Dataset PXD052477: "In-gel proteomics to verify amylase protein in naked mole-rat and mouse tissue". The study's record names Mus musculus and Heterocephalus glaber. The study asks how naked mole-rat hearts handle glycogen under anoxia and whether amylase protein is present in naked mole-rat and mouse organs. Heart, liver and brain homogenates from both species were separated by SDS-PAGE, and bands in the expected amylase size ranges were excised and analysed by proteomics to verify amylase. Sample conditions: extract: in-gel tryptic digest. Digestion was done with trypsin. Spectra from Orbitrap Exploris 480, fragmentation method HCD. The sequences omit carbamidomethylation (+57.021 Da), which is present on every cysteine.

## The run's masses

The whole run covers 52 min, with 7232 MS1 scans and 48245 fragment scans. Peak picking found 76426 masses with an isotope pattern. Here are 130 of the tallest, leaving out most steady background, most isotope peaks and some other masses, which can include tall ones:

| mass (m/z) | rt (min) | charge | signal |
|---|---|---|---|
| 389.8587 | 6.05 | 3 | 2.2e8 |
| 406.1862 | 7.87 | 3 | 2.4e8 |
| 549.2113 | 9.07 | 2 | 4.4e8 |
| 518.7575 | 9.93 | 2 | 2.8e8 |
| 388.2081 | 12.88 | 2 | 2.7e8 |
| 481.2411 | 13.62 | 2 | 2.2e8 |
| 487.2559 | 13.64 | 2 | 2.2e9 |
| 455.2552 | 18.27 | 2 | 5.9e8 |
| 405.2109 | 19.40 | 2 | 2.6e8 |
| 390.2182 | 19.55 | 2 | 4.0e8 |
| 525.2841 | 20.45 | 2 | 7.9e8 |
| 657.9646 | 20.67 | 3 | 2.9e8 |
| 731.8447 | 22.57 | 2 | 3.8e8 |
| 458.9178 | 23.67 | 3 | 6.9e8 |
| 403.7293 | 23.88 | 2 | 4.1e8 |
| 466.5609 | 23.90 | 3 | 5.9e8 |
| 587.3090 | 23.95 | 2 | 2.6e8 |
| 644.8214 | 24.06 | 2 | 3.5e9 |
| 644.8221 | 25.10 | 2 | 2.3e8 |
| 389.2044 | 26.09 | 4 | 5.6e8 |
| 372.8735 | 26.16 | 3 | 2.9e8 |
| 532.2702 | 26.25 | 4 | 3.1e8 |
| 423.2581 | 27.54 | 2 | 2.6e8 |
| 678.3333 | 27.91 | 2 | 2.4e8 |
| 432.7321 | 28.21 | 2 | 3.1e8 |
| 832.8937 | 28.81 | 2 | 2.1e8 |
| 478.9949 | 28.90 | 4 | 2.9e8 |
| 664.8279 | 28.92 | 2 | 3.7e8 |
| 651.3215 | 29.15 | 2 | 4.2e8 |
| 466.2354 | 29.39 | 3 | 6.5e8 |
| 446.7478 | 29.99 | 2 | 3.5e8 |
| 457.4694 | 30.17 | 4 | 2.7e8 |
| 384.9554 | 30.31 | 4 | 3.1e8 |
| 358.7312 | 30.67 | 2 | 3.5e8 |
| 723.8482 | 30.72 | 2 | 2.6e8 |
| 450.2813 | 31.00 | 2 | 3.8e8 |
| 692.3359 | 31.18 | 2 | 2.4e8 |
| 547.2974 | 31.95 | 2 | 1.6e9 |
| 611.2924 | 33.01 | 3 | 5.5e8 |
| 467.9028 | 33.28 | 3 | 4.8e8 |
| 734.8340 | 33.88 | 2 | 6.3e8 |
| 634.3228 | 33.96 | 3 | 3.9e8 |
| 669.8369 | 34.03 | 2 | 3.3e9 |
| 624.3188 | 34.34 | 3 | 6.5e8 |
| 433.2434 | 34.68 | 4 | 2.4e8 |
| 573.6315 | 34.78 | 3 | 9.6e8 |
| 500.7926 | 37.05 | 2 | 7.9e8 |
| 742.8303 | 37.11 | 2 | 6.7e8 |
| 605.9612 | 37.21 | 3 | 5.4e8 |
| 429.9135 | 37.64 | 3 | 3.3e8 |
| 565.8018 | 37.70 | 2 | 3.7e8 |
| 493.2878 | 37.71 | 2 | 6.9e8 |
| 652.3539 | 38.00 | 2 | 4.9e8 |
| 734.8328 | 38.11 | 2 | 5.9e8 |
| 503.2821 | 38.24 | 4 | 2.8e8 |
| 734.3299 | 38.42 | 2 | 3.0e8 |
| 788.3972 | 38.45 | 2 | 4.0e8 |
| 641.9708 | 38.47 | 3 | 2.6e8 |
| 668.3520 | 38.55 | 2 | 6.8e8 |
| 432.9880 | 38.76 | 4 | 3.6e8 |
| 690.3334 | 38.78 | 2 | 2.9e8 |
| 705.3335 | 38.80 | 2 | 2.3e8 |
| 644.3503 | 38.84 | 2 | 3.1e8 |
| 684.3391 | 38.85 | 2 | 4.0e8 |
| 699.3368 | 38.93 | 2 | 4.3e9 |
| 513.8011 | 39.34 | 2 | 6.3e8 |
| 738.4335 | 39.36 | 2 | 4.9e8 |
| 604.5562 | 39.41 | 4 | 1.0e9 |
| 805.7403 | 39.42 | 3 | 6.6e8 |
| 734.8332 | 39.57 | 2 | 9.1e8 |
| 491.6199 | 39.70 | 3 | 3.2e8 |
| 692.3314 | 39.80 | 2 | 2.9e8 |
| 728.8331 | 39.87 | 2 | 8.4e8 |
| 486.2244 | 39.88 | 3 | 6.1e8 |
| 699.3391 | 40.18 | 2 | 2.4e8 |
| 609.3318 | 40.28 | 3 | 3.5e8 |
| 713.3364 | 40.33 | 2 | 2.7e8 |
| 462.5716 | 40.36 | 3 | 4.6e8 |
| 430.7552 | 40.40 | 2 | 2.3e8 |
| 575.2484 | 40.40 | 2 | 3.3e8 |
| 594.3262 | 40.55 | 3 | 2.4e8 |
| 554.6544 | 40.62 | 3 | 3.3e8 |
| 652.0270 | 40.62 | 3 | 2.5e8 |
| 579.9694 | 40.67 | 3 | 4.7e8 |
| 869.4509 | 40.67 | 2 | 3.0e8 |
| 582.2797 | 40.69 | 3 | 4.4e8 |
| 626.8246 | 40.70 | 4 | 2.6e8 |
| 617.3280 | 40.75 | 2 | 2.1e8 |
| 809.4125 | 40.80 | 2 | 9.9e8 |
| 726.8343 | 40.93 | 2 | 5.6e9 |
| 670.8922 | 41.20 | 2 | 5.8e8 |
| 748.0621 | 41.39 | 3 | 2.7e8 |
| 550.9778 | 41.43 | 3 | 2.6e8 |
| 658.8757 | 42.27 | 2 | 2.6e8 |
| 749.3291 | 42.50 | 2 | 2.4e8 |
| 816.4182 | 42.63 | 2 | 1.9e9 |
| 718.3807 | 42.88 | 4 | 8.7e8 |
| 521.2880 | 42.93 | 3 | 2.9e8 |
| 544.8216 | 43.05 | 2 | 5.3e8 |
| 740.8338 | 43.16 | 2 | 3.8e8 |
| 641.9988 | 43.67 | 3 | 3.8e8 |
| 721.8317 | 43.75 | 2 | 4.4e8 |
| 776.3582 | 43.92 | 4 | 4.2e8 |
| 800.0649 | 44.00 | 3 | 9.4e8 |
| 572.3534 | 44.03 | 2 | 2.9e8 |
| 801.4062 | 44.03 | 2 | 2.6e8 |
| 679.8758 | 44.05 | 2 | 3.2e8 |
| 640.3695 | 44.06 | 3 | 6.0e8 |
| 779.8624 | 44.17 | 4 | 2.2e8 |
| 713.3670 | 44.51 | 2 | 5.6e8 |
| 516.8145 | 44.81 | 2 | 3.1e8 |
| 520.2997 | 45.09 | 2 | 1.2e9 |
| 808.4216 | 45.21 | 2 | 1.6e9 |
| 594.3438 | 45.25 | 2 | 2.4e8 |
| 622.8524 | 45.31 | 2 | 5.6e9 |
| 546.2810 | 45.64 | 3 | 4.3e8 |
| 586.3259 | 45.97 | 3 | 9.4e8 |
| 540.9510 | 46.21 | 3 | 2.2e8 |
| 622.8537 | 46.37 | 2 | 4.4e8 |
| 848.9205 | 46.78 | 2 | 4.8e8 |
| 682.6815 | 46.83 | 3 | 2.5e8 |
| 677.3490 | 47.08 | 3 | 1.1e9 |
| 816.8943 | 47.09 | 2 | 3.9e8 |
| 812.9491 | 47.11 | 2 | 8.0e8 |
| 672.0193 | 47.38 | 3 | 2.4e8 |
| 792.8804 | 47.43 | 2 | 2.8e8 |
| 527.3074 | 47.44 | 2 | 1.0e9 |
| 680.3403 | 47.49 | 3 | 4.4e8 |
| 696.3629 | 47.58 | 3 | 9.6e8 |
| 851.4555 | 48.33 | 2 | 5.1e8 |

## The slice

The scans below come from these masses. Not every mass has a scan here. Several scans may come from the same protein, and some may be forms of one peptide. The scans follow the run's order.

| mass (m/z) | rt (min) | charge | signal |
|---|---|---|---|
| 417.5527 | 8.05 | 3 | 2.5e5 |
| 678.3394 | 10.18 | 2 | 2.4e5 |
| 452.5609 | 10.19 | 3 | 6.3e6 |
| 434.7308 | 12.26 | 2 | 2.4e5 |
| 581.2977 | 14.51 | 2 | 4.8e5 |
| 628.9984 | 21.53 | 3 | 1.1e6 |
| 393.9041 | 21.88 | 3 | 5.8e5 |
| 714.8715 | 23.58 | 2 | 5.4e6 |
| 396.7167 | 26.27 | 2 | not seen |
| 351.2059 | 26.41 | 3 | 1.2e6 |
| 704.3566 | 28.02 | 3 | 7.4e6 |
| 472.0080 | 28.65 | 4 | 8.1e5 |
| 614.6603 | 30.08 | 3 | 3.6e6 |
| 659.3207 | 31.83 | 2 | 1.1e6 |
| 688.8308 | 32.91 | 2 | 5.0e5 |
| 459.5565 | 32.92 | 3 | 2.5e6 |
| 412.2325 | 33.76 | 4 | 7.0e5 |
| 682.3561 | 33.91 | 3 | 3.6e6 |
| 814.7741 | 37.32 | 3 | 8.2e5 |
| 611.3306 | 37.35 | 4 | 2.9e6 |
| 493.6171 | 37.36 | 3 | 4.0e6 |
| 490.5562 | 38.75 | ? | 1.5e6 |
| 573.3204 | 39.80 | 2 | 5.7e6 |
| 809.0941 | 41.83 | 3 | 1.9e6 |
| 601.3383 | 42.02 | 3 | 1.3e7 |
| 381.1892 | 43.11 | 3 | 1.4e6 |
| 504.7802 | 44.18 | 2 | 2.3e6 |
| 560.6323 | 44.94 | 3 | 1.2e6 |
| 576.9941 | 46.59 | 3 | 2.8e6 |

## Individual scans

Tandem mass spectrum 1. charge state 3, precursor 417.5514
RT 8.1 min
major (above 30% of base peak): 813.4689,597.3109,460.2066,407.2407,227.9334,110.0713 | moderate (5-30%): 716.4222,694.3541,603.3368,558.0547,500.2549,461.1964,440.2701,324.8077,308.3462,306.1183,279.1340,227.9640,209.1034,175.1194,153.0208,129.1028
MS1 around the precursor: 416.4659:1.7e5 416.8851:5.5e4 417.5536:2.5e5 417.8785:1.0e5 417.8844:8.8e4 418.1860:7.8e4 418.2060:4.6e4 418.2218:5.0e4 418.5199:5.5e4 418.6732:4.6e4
Interpretation: NDAHPLYHKR - probable
Protein: Spermatogenesis-associated protein 2 (Spata2, A0AAX6PS73, Heterocephalus glaber)
Identified fragments:
ion	m/z
imm H	110.0713
y1	175.1194
y6++	407.2407
y3	440.2701
y4	603.3368
y5	716.4222
y6	813.4689

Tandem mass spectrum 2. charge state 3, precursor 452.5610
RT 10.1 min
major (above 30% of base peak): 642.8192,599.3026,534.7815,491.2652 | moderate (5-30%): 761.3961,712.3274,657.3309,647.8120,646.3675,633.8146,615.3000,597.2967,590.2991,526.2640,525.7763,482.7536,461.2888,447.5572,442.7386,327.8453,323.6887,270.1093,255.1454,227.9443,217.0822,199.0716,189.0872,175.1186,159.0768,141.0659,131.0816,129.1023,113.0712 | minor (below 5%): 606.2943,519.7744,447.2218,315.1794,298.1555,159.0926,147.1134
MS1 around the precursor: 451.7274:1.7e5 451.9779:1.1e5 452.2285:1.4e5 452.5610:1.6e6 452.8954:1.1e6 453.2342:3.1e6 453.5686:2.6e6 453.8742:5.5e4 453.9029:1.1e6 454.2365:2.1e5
Interpretation: ASESPARGPSGSPR - confident
Protein: Dynein light intermediate chain (DYNC1LI2, A0A0P6JFF4, Heterocephalus glaber)
Identified fragments:
ion	m/z
a2	131.0816
b2-H2O	141.0659
b2	159.0768
y1	175.1186
SE-CO internal	189.0872
SE-H2O internal	199.0716
SE internal	217.0822
y2-NH3	255.1454
b3-H2O	270.1093
y9++	442.7386
y10-NH3++	482.7536
y10++	491.2652
y11-H2O++	525.7763
y11-NH3++	526.2640
y11++	534.7815
y12-H2O++	590.2991
y12++	599.3026
y13-H2O++	633.8146
y13++	642.8192
y7	657.3309
Likely also present: KPNEGADGQWKK, charge 3, m/z 453.23; its peaks: y1 147.1134, y3 461.2888, b6 597.2967, y5 646.3675, b7 712.3274, y6 761.3961

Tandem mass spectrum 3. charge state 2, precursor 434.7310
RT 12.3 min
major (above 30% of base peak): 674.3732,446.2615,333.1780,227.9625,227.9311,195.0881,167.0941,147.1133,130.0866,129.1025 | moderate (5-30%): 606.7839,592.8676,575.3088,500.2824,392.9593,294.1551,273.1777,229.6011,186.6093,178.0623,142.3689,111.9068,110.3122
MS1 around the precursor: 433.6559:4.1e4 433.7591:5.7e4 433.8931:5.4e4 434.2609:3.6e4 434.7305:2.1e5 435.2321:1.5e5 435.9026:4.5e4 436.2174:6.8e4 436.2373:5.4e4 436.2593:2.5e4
Interpretation: GHVEIGEK - confident
Protein: serine--tRNA ligase (GW7_16701, G5AM99, Heterocephalus glaber)
Identified fragments:
ion	m/z
y1-H2O	129.1025
y1-NH3	130.0866
y1	147.1133
a2	167.0941
b2	195.0881
b3	294.1551
y3	333.1780
y4	446.2615
y5	575.3088
y6	674.3732

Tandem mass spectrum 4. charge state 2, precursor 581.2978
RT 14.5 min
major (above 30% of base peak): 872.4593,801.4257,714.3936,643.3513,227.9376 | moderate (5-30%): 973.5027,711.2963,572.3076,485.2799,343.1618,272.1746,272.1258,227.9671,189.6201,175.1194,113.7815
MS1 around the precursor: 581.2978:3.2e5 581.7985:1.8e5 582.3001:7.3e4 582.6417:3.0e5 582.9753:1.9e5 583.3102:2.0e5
Interpretation: TSTASAASPNVR - confident
Protein: Pyruvate carboxylase (PC, A0A0P6J6H5, Heterocephalus glaber)
Identified fragments:
ion	m/z
y1	175.1194
b3-H2O	272.1258
b4-H2O	343.1618
y4	485.2799
y5	572.3076
y6	643.3513
y7	714.3936
y8	801.4257
y9	872.4593
y10	973.5027

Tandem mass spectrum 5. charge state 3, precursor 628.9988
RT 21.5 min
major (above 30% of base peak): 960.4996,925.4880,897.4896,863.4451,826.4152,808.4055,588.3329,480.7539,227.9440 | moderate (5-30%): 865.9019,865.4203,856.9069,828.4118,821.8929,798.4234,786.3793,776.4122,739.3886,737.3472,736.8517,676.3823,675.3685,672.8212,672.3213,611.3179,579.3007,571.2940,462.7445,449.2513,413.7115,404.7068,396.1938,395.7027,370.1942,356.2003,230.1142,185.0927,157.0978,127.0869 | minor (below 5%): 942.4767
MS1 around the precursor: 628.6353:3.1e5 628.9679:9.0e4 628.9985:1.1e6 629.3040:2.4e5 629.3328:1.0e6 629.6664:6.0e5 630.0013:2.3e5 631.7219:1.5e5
Interpretation: TQGR(+14.02)GGPASVPSTSPGTSVK - unlikely
Protein: Dynein light intermediate chain (DYNC1LI2, A0A0P6JFF4, Heterocephalus glaber), if the peptide is right
Identified fragments:
ion	m/z
PS-CO internal	157.0978
PS internal	185.0927
b2	230.1142
b8++	370.1942
b9-H2O++	404.7068
b9++	413.7115
y10++	480.7539
b6	571.2940
y6	588.3329
y7	675.3685
b8	739.3886
y8	776.4122
a9	798.4234
b9-H2O	808.4055
b9	826.4152
y9	863.4451
a10	897.4896
b10	925.4880
y10-H2O	942.4767
y10	960.4996

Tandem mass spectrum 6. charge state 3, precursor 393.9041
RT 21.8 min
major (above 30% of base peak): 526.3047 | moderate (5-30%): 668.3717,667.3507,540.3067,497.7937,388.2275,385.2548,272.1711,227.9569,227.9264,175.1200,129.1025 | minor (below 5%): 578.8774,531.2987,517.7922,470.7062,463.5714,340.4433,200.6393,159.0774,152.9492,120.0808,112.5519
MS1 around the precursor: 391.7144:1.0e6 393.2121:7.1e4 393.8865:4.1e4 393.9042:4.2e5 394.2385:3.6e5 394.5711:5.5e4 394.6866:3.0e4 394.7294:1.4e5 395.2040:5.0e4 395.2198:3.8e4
Interpretation: KGGLRPADLPR - confident
Protein: serine--tRNA ligase (GW7_16701, G5AM99, Heterocephalus glaber)
Identified fragments:
ion	m/z
y1	175.1200
y2	272.1711
y3	385.2548
parent-NH3+++	388.2275
y9++	497.7937
y10-NH3++	517.7922
y10++	526.3047
y6	668.3717

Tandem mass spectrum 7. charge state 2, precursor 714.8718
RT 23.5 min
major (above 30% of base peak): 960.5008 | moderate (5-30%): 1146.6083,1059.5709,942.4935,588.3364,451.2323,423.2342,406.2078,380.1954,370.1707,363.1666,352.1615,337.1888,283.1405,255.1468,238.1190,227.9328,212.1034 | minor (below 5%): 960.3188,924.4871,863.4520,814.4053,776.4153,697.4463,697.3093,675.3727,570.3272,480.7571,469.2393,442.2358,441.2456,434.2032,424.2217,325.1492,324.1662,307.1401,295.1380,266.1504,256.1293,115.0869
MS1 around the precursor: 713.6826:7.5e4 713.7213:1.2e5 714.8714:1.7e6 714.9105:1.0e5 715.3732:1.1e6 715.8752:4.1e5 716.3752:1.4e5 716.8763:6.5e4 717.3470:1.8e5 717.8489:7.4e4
Interpretation: GGPASVPSTSPGTSVK - confident
Protein: Dynein light intermediate chain (DYNC1LI2, A0A0P6JFF4, Heterocephalus glaber)
Identified fragments:
ion	m/z
b3	212.1034
PAS-H2O internal	238.1190
a4	255.1468
PAS internal	256.1293
b4	283.1405
b5-H2O	352.1615
b5	370.1707
y8-NH3++	380.1954
a6	441.2456
b6-H2O	451.2323
b6	469.2393
y10++	480.7571
y6-H2O	570.3272
y6	588.3364
y7	675.3727
y8	776.4153
y9	863.4520
y10-H2O	942.4935
y10	960.5008
y11	1059.5709
y12	1146.6083

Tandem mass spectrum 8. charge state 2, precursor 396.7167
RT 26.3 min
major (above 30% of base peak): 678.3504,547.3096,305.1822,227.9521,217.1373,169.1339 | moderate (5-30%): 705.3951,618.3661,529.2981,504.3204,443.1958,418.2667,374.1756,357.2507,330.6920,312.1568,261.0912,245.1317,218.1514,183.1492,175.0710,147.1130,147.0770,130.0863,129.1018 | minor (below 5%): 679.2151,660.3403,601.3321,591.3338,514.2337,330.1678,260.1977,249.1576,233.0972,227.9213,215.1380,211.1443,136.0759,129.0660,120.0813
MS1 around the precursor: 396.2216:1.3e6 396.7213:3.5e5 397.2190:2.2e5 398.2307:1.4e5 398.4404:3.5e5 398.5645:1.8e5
Interpretation: SSNFPIK - probable
Protein: Spermatogenesis-associated protein 2 (Spata2, A0AAX6PS73, Heterocephalus glaber)
Identified fragments:
ion	m/z
imm F	120.0813
y1-H2O	129.1018
y1-NH3	130.0863
a2	147.0770
y1	147.1130
b2	175.0710
y2	260.1977
y3	357.2507
y4	504.3204
y5-NH3	601.3321
y5	618.3661
y6	705.3951

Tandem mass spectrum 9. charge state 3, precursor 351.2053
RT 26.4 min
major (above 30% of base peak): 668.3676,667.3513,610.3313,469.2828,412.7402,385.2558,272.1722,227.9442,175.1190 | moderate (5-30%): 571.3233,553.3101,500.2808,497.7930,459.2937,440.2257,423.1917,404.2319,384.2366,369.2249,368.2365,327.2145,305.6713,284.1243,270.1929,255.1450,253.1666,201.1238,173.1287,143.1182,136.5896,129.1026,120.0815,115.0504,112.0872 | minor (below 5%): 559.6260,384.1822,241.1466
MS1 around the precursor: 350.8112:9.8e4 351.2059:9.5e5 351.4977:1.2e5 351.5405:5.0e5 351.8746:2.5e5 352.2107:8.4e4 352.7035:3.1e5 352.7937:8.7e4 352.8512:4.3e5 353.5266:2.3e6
Relative to scan 6, the neutral mass is about 128.10 Da lighter. Shared peaks include scan 6's y1, y2, y3, y6 and y9++.
Interpretation: GGLRPADLPR - confident
Protein: serine--tRNA ligase (GW7_16701, G5AM99, Heterocephalus glaber)
Identified fragments:
ion	m/z
imm R-NH3	112.0872
b2	115.0504
y2++	136.5896
y1	175.1190
b5++	241.1466
y2-NH3	255.1450
LR internal	270.1929
y2	272.1722
PAD internal	284.1243
GLR internal	327.2145
b4	384.2366
y3	385.2558
y7-NH3++	404.2319
y7++	412.7402
RPAD internal	440.2257
y8++	469.2828
y9++	497.7930
y4	500.2808
y5-H2O	553.3101
y5	571.3233
b7	667.3513
y6	668.3676

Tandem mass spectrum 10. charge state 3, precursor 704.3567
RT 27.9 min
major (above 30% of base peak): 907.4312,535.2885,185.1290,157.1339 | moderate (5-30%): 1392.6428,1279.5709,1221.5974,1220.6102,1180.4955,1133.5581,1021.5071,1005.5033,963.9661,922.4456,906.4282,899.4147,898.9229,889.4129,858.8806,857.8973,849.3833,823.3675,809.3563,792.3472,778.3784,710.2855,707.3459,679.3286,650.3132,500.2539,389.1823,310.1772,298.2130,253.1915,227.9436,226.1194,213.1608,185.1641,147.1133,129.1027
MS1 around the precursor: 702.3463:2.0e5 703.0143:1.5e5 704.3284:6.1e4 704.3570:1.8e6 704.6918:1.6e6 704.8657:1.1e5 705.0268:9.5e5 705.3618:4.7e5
Interpretation: ALLVNQDHSQVQQDPQYK - confident
Protein: a variant or close relative of serine--tRNA ligase (GW7_16701, G5AM99, Heterocephalus glaber)
Identified fragments:
ion	m/z
y1-H2O	129.1027
y1	147.1133
a2	157.1339
b2	185.1290
LV-CO internal	185.1641
LV internal	213.1608
PQ internal	226.1194
b3	298.2130
y2	310.1772
PQY internal	389.1823
y4	535.2885
y5	650.3132
y11++	679.3286
y6	778.3784
y14-NH3++	849.3833
y14++	857.8973
y7-NH3	889.4129
y15-NH3++	898.9229
y7	906.4282
y15++	907.4312
y16++	963.9661
y8	1005.5033
y9	1133.5581
y10	1220.6102

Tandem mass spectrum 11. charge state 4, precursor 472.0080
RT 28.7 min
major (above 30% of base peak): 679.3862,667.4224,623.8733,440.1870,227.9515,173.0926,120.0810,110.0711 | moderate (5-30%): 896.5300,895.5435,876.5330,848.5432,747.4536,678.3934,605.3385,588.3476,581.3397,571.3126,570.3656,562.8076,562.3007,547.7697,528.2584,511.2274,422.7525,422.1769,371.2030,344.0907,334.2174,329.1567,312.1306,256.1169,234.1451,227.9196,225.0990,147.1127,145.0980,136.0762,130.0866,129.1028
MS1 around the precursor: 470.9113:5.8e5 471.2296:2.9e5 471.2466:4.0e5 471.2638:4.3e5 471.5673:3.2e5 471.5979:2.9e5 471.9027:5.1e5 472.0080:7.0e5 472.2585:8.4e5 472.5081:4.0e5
Interpretation: HSSQAQALDRLPPLHSK - confident
Protein: Spermatogenesis-associated protein 2 (Spata2, A0AAX6PS73, Heterocephalus glaber)
Identified fragments:
ion	m/z
imm H	110.0711
y1-H2O	129.1028
y1-NH3	130.0866
y1	147.1127
b2	225.0990
y2	234.1451
b5++	256.1169
b3	312.1306
y3	371.2030
b4-H2O	422.1769
b4	440.1870
b5	511.2274
b10++	547.7697
y5	581.3397
y10++	588.3476
y11++	623.8733
y6	678.3934
y12-NH3++	679.3862

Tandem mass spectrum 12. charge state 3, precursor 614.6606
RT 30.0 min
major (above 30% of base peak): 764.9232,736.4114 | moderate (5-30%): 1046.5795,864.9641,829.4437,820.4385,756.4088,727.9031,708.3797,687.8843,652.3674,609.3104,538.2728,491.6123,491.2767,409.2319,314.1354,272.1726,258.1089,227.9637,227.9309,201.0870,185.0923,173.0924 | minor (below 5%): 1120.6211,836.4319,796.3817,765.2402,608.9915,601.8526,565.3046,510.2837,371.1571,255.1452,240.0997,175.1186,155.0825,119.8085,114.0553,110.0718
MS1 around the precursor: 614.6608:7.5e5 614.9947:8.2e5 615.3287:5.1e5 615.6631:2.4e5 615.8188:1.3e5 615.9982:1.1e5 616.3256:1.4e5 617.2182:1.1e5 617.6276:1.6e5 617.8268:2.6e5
Interpretation: (+42.01)-AAEGPATRPIQVAEHPR - confident
Protein: N-acetylgalactosamine kinase (GALK2, A0A0P6K8W4, Heterocephalus glaber)
Identified fragments:
ion	m/z
imm H	110.0718
b1	114.0553
GP internal	155.0825
AT internal	173.0924
y1	175.1186
b2	185.0923
AE internal	201.0870
AEG-H2O internal	240.0997
y2-NH3	255.1452
AEG internal	258.1089
y2	272.1726
b3	314.1354
b4	371.1571
y3	409.2319
y14+++	510.2837
y4	538.2728
y5	609.3104
y11++	652.3674
y12++	687.8843
y6	708.3797
y13-NH3++	727.9031
y13++	736.4114
y14-NH3++	756.4088
y14++	764.9232
y15-H2O++	820.4385
y15++	829.4437
y7	836.4319
y16++	864.9641
y9	1046.5795

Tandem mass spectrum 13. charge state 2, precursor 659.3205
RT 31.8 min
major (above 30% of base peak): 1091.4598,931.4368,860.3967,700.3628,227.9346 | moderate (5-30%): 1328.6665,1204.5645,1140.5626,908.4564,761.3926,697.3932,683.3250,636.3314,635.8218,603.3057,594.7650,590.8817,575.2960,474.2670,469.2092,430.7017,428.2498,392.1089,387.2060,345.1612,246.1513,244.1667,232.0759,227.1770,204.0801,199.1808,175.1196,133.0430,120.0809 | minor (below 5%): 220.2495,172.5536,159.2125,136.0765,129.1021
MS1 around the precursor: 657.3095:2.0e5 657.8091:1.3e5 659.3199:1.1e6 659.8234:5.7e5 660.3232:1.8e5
Interpretation: LLCACPEEVAR - confident
Protein: serine--tRNA ligase (GW7_16701, G5AM99, Heterocephalus glaber)
Identified fragments:
ion	m/z
imm C(cam)	133.0430
y1	175.1196
a2	199.1808
CA-CO internal	204.0801
b2	227.1770
CA internal	232.0759
y2	246.1513
LCA internal	345.1612
b3	387.2060
CAC internal	392.1089
y7++	430.7017
y4	474.2670
y5	603.3057
y6	700.3628
y7	860.3967
y8	931.4368
y9	1091.4598
y10	1204.5645

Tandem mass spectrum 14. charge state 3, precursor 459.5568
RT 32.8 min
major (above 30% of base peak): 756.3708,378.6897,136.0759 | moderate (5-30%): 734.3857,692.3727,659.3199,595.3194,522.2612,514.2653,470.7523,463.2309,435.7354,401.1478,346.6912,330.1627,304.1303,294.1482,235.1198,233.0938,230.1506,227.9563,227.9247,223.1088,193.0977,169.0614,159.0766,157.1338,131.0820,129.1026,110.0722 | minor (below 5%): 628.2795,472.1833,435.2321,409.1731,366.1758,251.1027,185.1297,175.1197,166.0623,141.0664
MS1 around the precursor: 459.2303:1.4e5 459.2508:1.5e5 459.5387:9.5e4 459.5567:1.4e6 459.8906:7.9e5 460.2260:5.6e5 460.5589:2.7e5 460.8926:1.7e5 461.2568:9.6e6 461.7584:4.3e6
Interpretation: EGYSALPHLDM(+15.99)K - confident
Protein: serine--tRNA ligase (GW7_16701, G5AM99, Heterocephalus glaber)
Identified fragments:
ion	m/z
imm H	110.0722
y1-H2O	129.1026
imm Y	136.0759
AL-CO internal	157.1338
a2	159.0766
b2-H2O	169.0614
AL internal	185.1297
YS-CO internal	223.1088
y2-CH4SO	230.1506
YS-H2O internal	233.0938
PH internal	235.1198
YS internal	251.1027
y2	294.1482
y5++	330.1627
y6-CH4SO++	346.6912
HLD internal	366.1758
y6++	378.6897
y3	409.1731
y7++	435.2321
y7++ isotope	435.7354
PHLD internal	463.2309
y8++	470.7523
y9++	514.2653
y4	522.2612
y5-CH4SO	595.3194
y5	659.3199
y6-CH4SO	692.3727
y6	756.3708

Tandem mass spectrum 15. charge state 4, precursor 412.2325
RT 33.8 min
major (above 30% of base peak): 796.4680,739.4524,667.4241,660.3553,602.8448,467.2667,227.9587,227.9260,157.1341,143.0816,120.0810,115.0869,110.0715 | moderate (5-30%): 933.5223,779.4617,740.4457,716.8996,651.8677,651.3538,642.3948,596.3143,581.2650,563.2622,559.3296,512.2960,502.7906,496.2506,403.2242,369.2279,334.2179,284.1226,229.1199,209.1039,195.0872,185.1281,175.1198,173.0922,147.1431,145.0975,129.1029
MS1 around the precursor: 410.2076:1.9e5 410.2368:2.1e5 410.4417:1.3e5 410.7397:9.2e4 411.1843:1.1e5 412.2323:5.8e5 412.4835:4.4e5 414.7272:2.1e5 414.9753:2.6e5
Interpretation: AAALDSLAHGPPLREK - confident
Protein: Spermatogenesis-associated protein 2 (Spata2, A0AAX6PS73, Heterocephalus glaber)
Identified fragments:
ion	m/z
imm H	110.0715
a2	115.0869
y1-H2O	129.1029
b2	143.0816
AL-CO internal	157.1341
AL internal	185.1281
HG internal	195.0872
AH internal	209.1039
LD internal	229.1199
y8++	467.2667
y9++	502.7906
y10++	559.3296
y11++	602.8448
y5	642.3948
y12-H2O++	651.3538
y12++	660.3553
y13++	716.8996
y6	739.4524
y7	796.4680
y8	933.5223

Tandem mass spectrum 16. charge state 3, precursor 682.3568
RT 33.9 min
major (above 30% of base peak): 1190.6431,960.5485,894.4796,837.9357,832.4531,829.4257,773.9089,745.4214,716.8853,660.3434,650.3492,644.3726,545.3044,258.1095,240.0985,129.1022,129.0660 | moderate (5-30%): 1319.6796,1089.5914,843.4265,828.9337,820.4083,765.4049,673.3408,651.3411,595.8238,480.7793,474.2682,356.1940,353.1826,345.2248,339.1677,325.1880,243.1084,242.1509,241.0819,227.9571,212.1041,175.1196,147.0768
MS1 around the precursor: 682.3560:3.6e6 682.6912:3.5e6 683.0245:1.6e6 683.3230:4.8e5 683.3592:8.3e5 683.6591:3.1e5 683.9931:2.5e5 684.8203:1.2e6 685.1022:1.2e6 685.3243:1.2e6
Interpretation: EQIQNLETEKSTVAEAVR - confident
Protein: serine--tRNA ligase (GW7_16701, G5AM99, Heterocephalus glaber)
Identified fragments:
ion	m/z
y1	175.1196
b2-H2O	240.0985
b2-NH3	241.0819
QI internal	242.1509
QN internal	243.1084
b2	258.1095
y3	345.2248
b3-H2O	353.1826
IQN internal	356.1940
y4	474.2682
y9++	480.7793
y5	545.3044
y11++	595.8238
y6	644.3726
y12-H2O++	651.3411
y12++	660.3434
y13++	716.8853
y7	745.4214
y14++	773.9089
y15-H2O++	828.9337
y15-NH3++	829.4257
y8	832.4531
y15++	837.9357
y16++	894.4796
y9	960.5485
y10	1089.5914
y11	1190.6431
y12	1319.6796

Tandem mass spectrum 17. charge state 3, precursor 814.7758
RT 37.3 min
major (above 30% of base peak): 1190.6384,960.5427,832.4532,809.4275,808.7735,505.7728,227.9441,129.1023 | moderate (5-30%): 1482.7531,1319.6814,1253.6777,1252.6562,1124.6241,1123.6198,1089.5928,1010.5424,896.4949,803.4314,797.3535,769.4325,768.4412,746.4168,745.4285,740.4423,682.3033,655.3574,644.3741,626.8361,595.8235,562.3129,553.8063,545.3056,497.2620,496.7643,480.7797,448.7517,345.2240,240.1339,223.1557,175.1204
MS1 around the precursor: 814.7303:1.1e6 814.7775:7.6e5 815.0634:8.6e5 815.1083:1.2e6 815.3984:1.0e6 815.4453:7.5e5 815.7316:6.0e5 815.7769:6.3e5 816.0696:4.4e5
Relative to scan 16, this peptide measures about 397.26 Da heavier. Recurring here: scan 16's y7, y8, y9, y9++, y10, y11, y11++ and y12. Shifted by that mass: scan 16's b2 to 655.3574 (b5 here).
Interpretation: QLREQIQNLETEKSTVAEAVR - probable
Protein: serine--tRNA ligase (GW7_16701, G5AM99, Heterocephalus glaber)
Identified fragments:
ion	m/z
y1	175.1204
y3	345.2240
b7++	448.7517
y9++	480.7797
b8-H2O++	496.7643
b8-NH3++	497.2620
b8++	505.7728
y5	545.3056
b9-NH3++	553.8063
b9++	562.3129
y11++	595.8235
b10++	626.8361
y6	644.3741
b5	655.3574
a6	740.4423
y7	745.4285
b6	768.4412
parent-H2O+++	808.7735
y8	832.4532
b7	896.4949
y9	960.5427
b8	1010.5424
y10	1089.5928
b9	1123.6198
b9 isotope	1124.6241
y11	1190.6384
b10	1252.6562
y12	1319.6814
b12	1482.7531

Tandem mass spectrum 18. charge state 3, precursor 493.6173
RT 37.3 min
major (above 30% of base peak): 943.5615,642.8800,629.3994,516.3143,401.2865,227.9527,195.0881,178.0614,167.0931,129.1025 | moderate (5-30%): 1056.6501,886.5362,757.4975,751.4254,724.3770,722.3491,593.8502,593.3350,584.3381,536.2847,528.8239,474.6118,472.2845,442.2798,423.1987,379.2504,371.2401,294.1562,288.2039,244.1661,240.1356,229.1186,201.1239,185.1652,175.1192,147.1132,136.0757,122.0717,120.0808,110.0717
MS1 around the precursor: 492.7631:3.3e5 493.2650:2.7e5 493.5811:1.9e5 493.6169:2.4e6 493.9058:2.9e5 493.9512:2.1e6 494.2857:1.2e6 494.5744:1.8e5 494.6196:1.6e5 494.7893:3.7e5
Against scan 3, the neutral mass is about 610.38 Da heavier. The peaks in common include that scan's b2 and b3. Shifted by that mass: that scan's y1 to 757.4975 (y6 here), y3 to 943.5615 (y8 here), y4 to 1056.6501 (y9 here).
Interpretation: GHVEIGEKLDIIR - confident
Protein: serine--tRNA ligase (GW7_16701, G5AM99, Heterocephalus glaber)
Identified fragments:
ion	m/z
imm H	110.0717
a2	167.0931
y1	175.1192
b2	195.0881
VE-CO internal	201.1239
VE internal	229.1186
y2	288.2039
b3	294.1562
y6++	379.2504
y3	401.2865
b4	423.1987
y8++	472.2845
y12+++	474.6118
y4	516.3143
y9++	528.8239
b5	536.2847
y10-H2O++	584.3381
y5	629.3994
y11++	642.8800
b7	722.3491
y6	757.4975
y7	886.5362
y8	943.5615
y9	1056.6501

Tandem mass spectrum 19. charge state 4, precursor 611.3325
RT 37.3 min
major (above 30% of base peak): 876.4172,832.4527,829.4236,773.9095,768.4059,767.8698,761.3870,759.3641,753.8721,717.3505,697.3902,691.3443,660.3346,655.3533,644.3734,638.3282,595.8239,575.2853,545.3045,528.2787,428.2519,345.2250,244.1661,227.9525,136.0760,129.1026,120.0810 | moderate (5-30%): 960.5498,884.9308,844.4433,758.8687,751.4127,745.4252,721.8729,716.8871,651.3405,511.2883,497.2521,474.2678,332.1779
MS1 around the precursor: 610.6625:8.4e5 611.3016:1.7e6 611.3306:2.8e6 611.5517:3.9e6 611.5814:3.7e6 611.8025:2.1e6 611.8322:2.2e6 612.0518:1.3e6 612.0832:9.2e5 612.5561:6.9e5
Same neutral mass as scan 17, at another charge and at about the same time. Recurring here: that scan's b5, y3, y5, y6, y7, y8, y9 and y11++.
Interpretation: QLREQIQNLETEKSTVAEAVR - confident
Protein: serine--tRNA ligase (GW7_16701, G5AM99, Heterocephalus glaber)
Identified fragments:
ion	m/z
y3	345.2250
y4	474.2678
y5-NH3	528.2787
y5	545.3045
y11++	595.8239
b5-NH3	638.3282
y6	644.3734
y12-H2O++	651.3405
b5	655.3533
y13++	716.8871
y7	745.4252
b6-NH3	751.4127
y14++	773.9095
y15-NH3++	829.4236
y8	832.4527
y9	960.5498

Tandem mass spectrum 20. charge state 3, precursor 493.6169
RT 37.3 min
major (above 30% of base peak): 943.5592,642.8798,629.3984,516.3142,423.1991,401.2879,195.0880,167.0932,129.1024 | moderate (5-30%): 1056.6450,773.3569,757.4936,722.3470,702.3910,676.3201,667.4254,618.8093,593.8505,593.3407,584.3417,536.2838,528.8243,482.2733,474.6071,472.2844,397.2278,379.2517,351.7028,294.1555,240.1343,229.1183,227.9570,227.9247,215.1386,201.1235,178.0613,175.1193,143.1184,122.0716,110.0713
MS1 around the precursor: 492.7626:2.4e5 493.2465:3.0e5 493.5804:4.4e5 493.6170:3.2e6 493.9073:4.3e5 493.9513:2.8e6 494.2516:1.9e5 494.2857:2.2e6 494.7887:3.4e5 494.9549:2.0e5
Same precursor as scan 18 and at about the same time. Shared peaks include scan 18's y6, y6++, y8, y8++, y9, y9++, y11++ and y12+++.
Interpretation: GHVEIGEKLDIIR - confident
Protein: serine--tRNA ligase (GW7_16701, G5AM99, Heterocephalus glaber)
Identified fragments:
ion	m/z
imm H	110.0713
a2	167.0932
y1	175.1193
b2	195.0880
VE-CO internal	201.1235
VE internal	229.1183
b3	294.1555
y6++	379.2517
y3	401.2879
b4	423.1991
y8++	472.2844
y12+++	474.6071
y4	516.3142
y9++	528.8243
b5	536.2838
y10-H2O++	584.3417
y10++	593.3407
y5	629.3984
y11++	642.8798
b7	722.3470
y6	757.4936
y8	943.5592
y9	1056.6450

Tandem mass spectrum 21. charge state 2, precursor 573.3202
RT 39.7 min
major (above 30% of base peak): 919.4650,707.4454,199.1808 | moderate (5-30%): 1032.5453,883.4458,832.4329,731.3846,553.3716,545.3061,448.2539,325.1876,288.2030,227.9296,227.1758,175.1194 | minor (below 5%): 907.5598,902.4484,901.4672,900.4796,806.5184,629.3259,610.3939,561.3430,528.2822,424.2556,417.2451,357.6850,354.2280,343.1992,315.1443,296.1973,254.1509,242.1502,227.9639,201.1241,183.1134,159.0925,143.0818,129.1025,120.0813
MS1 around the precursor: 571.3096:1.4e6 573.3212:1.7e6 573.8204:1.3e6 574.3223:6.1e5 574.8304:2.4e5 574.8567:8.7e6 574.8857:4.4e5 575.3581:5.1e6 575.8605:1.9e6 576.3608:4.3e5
Interpretation: IISTWQELR - confident
Protein: serine--tRNA ligase (GW7_16701, G5AM99, Heterocephalus glaber)
Identified fragments:
ion	m/z
imm W	159.0925
y1	175.1194
IS-H2O internal	183.1134
a2	199.1808
IS internal	201.1241
b2	227.1758
y2	288.2030
b3-H2O	296.1973
WQ internal	315.1443
y5-NH3++	357.6850
y3	417.2451
y4-NH3	528.2822
y4	545.3061
y5	731.3846
y6	832.4329
y7	919.4650
y8	1032.5453

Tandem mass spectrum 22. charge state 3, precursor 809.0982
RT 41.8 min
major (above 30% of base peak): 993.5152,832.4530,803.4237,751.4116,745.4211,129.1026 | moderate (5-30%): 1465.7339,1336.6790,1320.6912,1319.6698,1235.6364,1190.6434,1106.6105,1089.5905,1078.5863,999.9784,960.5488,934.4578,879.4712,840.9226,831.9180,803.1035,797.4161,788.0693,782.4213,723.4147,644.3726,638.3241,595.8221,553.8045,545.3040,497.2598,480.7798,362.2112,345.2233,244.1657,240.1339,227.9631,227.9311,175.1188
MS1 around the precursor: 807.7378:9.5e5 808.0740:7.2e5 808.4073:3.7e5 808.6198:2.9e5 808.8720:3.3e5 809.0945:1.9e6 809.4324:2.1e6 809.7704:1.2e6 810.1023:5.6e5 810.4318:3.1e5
Against scan 19, this peptide measures about 17.03 Da lighter. The peaks in common include scan 19's y3, y5, y6, y7, y8, y9 and y11++. Shifted by that mass: that scan's b5 to 638.3241.
Interpretation: (-17.03)-QLREQIQNLETEKSTVAEAVR - confident
Protein: serine--tRNA ligase (GW7_16701, G5AM99, Heterocephalus glaber)
Identified fragments:
ion	m/z
y1	175.1188
y3	345.2233
y9++	480.7798
b8++	497.2598
y5	545.3040
b9++	553.8045
y11++	595.8221
b5	638.3241
y6	644.3726
a6	723.4147
y7	745.4211
b6	751.4116
b13++	797.4161
parent-H2O+++	803.1035
parent-NH3+++	803.4237
b14-H2O++	831.9180
y8	832.4530
b14++	840.9226
b7	879.4712
y9	960.5488
b8	993.5152
y10	1089.5905
b9	1106.6105
y11	1190.6434
b10	1235.6364
y12	1319.6698
b11	1336.6790
b12	1465.7339

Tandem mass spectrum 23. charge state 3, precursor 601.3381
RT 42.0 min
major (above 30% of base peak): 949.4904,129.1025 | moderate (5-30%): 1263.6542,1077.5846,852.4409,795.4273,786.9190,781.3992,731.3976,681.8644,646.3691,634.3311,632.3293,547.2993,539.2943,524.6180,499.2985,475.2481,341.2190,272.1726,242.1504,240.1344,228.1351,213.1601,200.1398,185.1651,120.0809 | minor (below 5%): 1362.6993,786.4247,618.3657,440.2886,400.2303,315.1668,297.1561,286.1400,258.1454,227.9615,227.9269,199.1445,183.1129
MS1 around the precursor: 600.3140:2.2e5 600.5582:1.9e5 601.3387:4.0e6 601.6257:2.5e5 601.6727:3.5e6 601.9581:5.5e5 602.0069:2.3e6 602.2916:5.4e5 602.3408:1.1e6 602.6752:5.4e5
Interpretation: VLQVVGEKPAFSFQPR - confident
Protein: serine--tRNA ligase (GW7_16701, G5AM99, Heterocephalus glaber)
Identified fragments:
ion	m/z
imm F	120.0809
a2	185.1651
VV internal	199.1445
QV-CO internal	200.1398
b2	213.1601
QV internal	228.1351
EK-H2O internal	240.1344
LQ internal	242.1504
EK internal	258.1454
y2	272.1726
VGE internal	286.1400
GEK-H2O internal	297.1561
GEK internal	315.1668
b3	341.2190
y3	400.2303
b4	440.2886
y8++	475.2481
y9++	539.2943
y4	547.2993
y11++	632.3293
y5	634.3311
y12++	681.8644
y13++	731.3976
y6	781.3992
y14-H2O++	786.4247
y14-NH3++	786.9190
y14++	795.4273
y7	852.4409
y8	949.4904
y9	1077.5846
y11	1263.6542

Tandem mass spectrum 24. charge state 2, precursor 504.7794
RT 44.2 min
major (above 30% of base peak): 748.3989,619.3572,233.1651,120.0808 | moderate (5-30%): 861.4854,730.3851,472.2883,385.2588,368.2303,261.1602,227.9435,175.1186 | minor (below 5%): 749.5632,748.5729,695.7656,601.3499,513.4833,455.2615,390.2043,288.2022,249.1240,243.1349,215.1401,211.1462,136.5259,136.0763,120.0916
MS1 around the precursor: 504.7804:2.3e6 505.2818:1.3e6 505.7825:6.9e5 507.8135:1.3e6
Interpretation: FIEFSPLR - confident
Protein: N-acetylgalactosamine kinase (GALK2, A0A0P6K8W4, Heterocephalus glaber)
Identified fragments:
ion	m/z
imm F	120.0808
y1	175.1186
PL internal	211.1462
IE-CO internal	215.1401
a2	233.1651
IE internal	243.1349
b2	261.1602
y2	288.2022
y3-NH3	368.2303
y3	385.2588
b3	390.2043
y4-NH3	455.2615
y4	472.2883
y5-H2O	601.3499
y5	619.3572
y6-H2O	730.3851
y6	748.3989
y7	861.4854

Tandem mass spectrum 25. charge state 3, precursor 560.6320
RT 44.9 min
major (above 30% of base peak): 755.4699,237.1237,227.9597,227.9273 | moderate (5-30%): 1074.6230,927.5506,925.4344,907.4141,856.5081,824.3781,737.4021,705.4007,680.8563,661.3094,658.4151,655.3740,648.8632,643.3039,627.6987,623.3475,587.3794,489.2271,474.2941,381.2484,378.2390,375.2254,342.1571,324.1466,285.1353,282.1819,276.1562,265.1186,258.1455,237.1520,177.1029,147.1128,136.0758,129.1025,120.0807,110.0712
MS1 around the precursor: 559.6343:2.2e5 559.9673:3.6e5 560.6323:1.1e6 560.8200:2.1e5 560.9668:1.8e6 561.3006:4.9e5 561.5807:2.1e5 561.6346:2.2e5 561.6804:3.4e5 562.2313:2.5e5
Interpretation: TYGFHFATPALVVEK - confident
Protein: Dynein light intermediate chain (DYNC1LI2, A0A0P6JFF4, Heterocephalus glaber)
Identified fragments:
ion	m/z
imm H	110.0712
imm F	120.0807
y1-H2O	129.1025
imm Y	136.0758
y1	147.1128
a2	237.1237
y2-H2O	258.1455
b2	265.1186
y2	276.1562
PAL internal	282.1819
FH internal	285.1353
GFH internal	342.1571
y3	375.2254
y7++	378.2390
PALV internal	381.2484
y4	474.2941
GFHF internal	489.2271
y5	587.3794
y6	658.4151
y7	755.4699
b7	824.3781
y8	856.5081
b8-H2O	907.4141
b8	925.4344
y9	927.5506
y10	1074.6230

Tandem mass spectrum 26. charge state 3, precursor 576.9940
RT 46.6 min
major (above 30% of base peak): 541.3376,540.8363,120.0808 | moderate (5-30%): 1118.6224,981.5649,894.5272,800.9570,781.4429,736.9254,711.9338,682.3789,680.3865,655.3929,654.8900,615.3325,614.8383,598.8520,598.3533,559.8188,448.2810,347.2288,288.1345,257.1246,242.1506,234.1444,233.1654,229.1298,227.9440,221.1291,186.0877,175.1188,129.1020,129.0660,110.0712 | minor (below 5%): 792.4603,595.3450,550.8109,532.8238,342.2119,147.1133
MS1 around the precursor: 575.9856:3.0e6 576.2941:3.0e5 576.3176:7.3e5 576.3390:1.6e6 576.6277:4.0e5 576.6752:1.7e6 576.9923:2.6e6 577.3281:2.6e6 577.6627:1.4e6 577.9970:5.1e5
Interpretation: GAGALLQHSLVSFTLSK - confident
Protein: serine--tRNA ligase (GW7_16701, G5AM99, Heterocephalus glaber)
Identified fragments:
ion	m/z
imm H	110.0712
imm F	120.0808
b2	129.0660
y1-H2O	129.1020
y1	147.1133
b3	186.0877
a4	229.1298
y2	234.1444
LQ internal	242.1506
b4	257.1246
y3	347.2288
y4	448.2810
y10-H2O++	550.8109
y10++	559.8188
y5	595.3450
y11-H2O++	614.8383
y11-NH3++	615.3325
y12++	680.3865
y6	682.3789
y13++	736.9254
y7	781.4429
y15++	800.9570
y8	894.5272
y9	981.5649
y10	1118.6224

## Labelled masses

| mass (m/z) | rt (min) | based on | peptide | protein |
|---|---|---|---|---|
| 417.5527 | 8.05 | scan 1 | NDAHPLYHKR | Spata2 |
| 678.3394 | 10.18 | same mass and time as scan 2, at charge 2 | ASESPARGPSGSPR | DYNC1LI2 |
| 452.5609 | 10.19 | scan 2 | ASESPARGPSGSPR | DYNC1LI2 |
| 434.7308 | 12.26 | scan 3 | GHVEIGEK | serine--tRNA ligase (G5AM99) |
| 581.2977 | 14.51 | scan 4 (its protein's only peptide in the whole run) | TSTASAASPNVR | Pyruvate carboxylase (A0A0P6J6H5) (rests on one peptide) |
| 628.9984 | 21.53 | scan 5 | TQGR(+14.02)GGPASVPSTSPGTSVK (only a guess) | DYNC1LI2, if the peptide is right |
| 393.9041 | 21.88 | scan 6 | KGGLRPADLPR | serine--tRNA ligase (G5AM99) |
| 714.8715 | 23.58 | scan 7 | GGPASVPSTSPGTSVK | DYNC1LI2 |
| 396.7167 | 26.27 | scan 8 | SSNFPIK | Spata2 |
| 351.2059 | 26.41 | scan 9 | GGLRPADLPR | serine--tRNA ligase (G5AM99) |
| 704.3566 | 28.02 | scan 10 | ALLVNQDHSQVQQDPQYK | a variant or close relative of serine--tRNA ligase (G5AM99) |
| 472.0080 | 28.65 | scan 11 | HSSQAQALDRLPPLHSK | Spata2 |
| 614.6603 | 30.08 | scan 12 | (+42.01)-AAEGPATRPIQVAEHPR | GALK2 |
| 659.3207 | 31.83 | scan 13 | LLCACPEEVAR | serine--tRNA ligase (G5AM99) |
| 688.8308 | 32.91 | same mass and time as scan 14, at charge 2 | EGYSALPHLDM(+15.99)K | serine--tRNA ligase (G5AM99) |
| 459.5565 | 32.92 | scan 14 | EGYSALPHLDM(+15.99)K | serine--tRNA ligase (G5AM99) |
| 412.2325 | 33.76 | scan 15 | AAALDSLAHGPPLREK | Spata2 |
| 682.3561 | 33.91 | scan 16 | EQIQNLETEKSTVAEAVR | serine--tRNA ligase (G5AM99) |
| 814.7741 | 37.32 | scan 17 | QLREQIQNLETEKSTVAEAVR | serine--tRNA ligase (G5AM99) |
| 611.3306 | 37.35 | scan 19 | QLREQIQNLETEKSTVAEAVR | serine--tRNA ligase (G5AM99) |
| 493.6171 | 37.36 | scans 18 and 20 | GHVEIGEKLDIIR | serine--tRNA ligase (G5AM99) |
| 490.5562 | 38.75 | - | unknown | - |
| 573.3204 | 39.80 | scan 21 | IISTWQELR | serine--tRNA ligase (G5AM99) |
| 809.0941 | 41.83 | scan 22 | (-17.03)-QLREQIQNLETEKSTVAEAVR | serine--tRNA ligase (G5AM99) |
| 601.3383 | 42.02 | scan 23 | VLQVVGEKPAFSFQPR | serine--tRNA ligase (G5AM99) |
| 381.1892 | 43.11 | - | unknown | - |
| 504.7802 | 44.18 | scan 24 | FIEFSPLR | GALK2 |
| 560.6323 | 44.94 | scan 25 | TYGFHFATPALVVEK | DYNC1LI2 |
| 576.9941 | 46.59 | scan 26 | GAGALLQHSLVSFTLSK | serine--tRNA ligase (G5AM99) |

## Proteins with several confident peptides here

- Scans 1, 8, 11 and 15: 4 peptides of Spermatogenesis-associated protein 2 (Spata2, A0AAX6PS73, Heterocephalus glaber). These scans cover residues 362-371 and 410-449 of its 520 residues.
- Scans 2, 7 and 25: 3 peptides of Dynein light intermediate chain (DYNC1LI2, A0A0P6JFF4, Heterocephalus glaber). These scans cover residues 291-305, 380-393 and 398-413 of its 492 residues. Scan 5 may belong here too.
- Scans 3, 6, 9, 10, 13, 14, 16, 17, 18, 19, 20, 21, 22, 23 and 26: 12 peptides of serine--tRNA ligase (GW7_16701, G5AM99, Heterocephalus glaber) or of its close relatives.
- Scans 12 and 24: 2 peptides of N-acetylgalactosamine kinase (GALK2, A0A0P6K8W4, Heterocephalus glaber). These scans cover residues 2-18 and 204-211 of its 458 residues.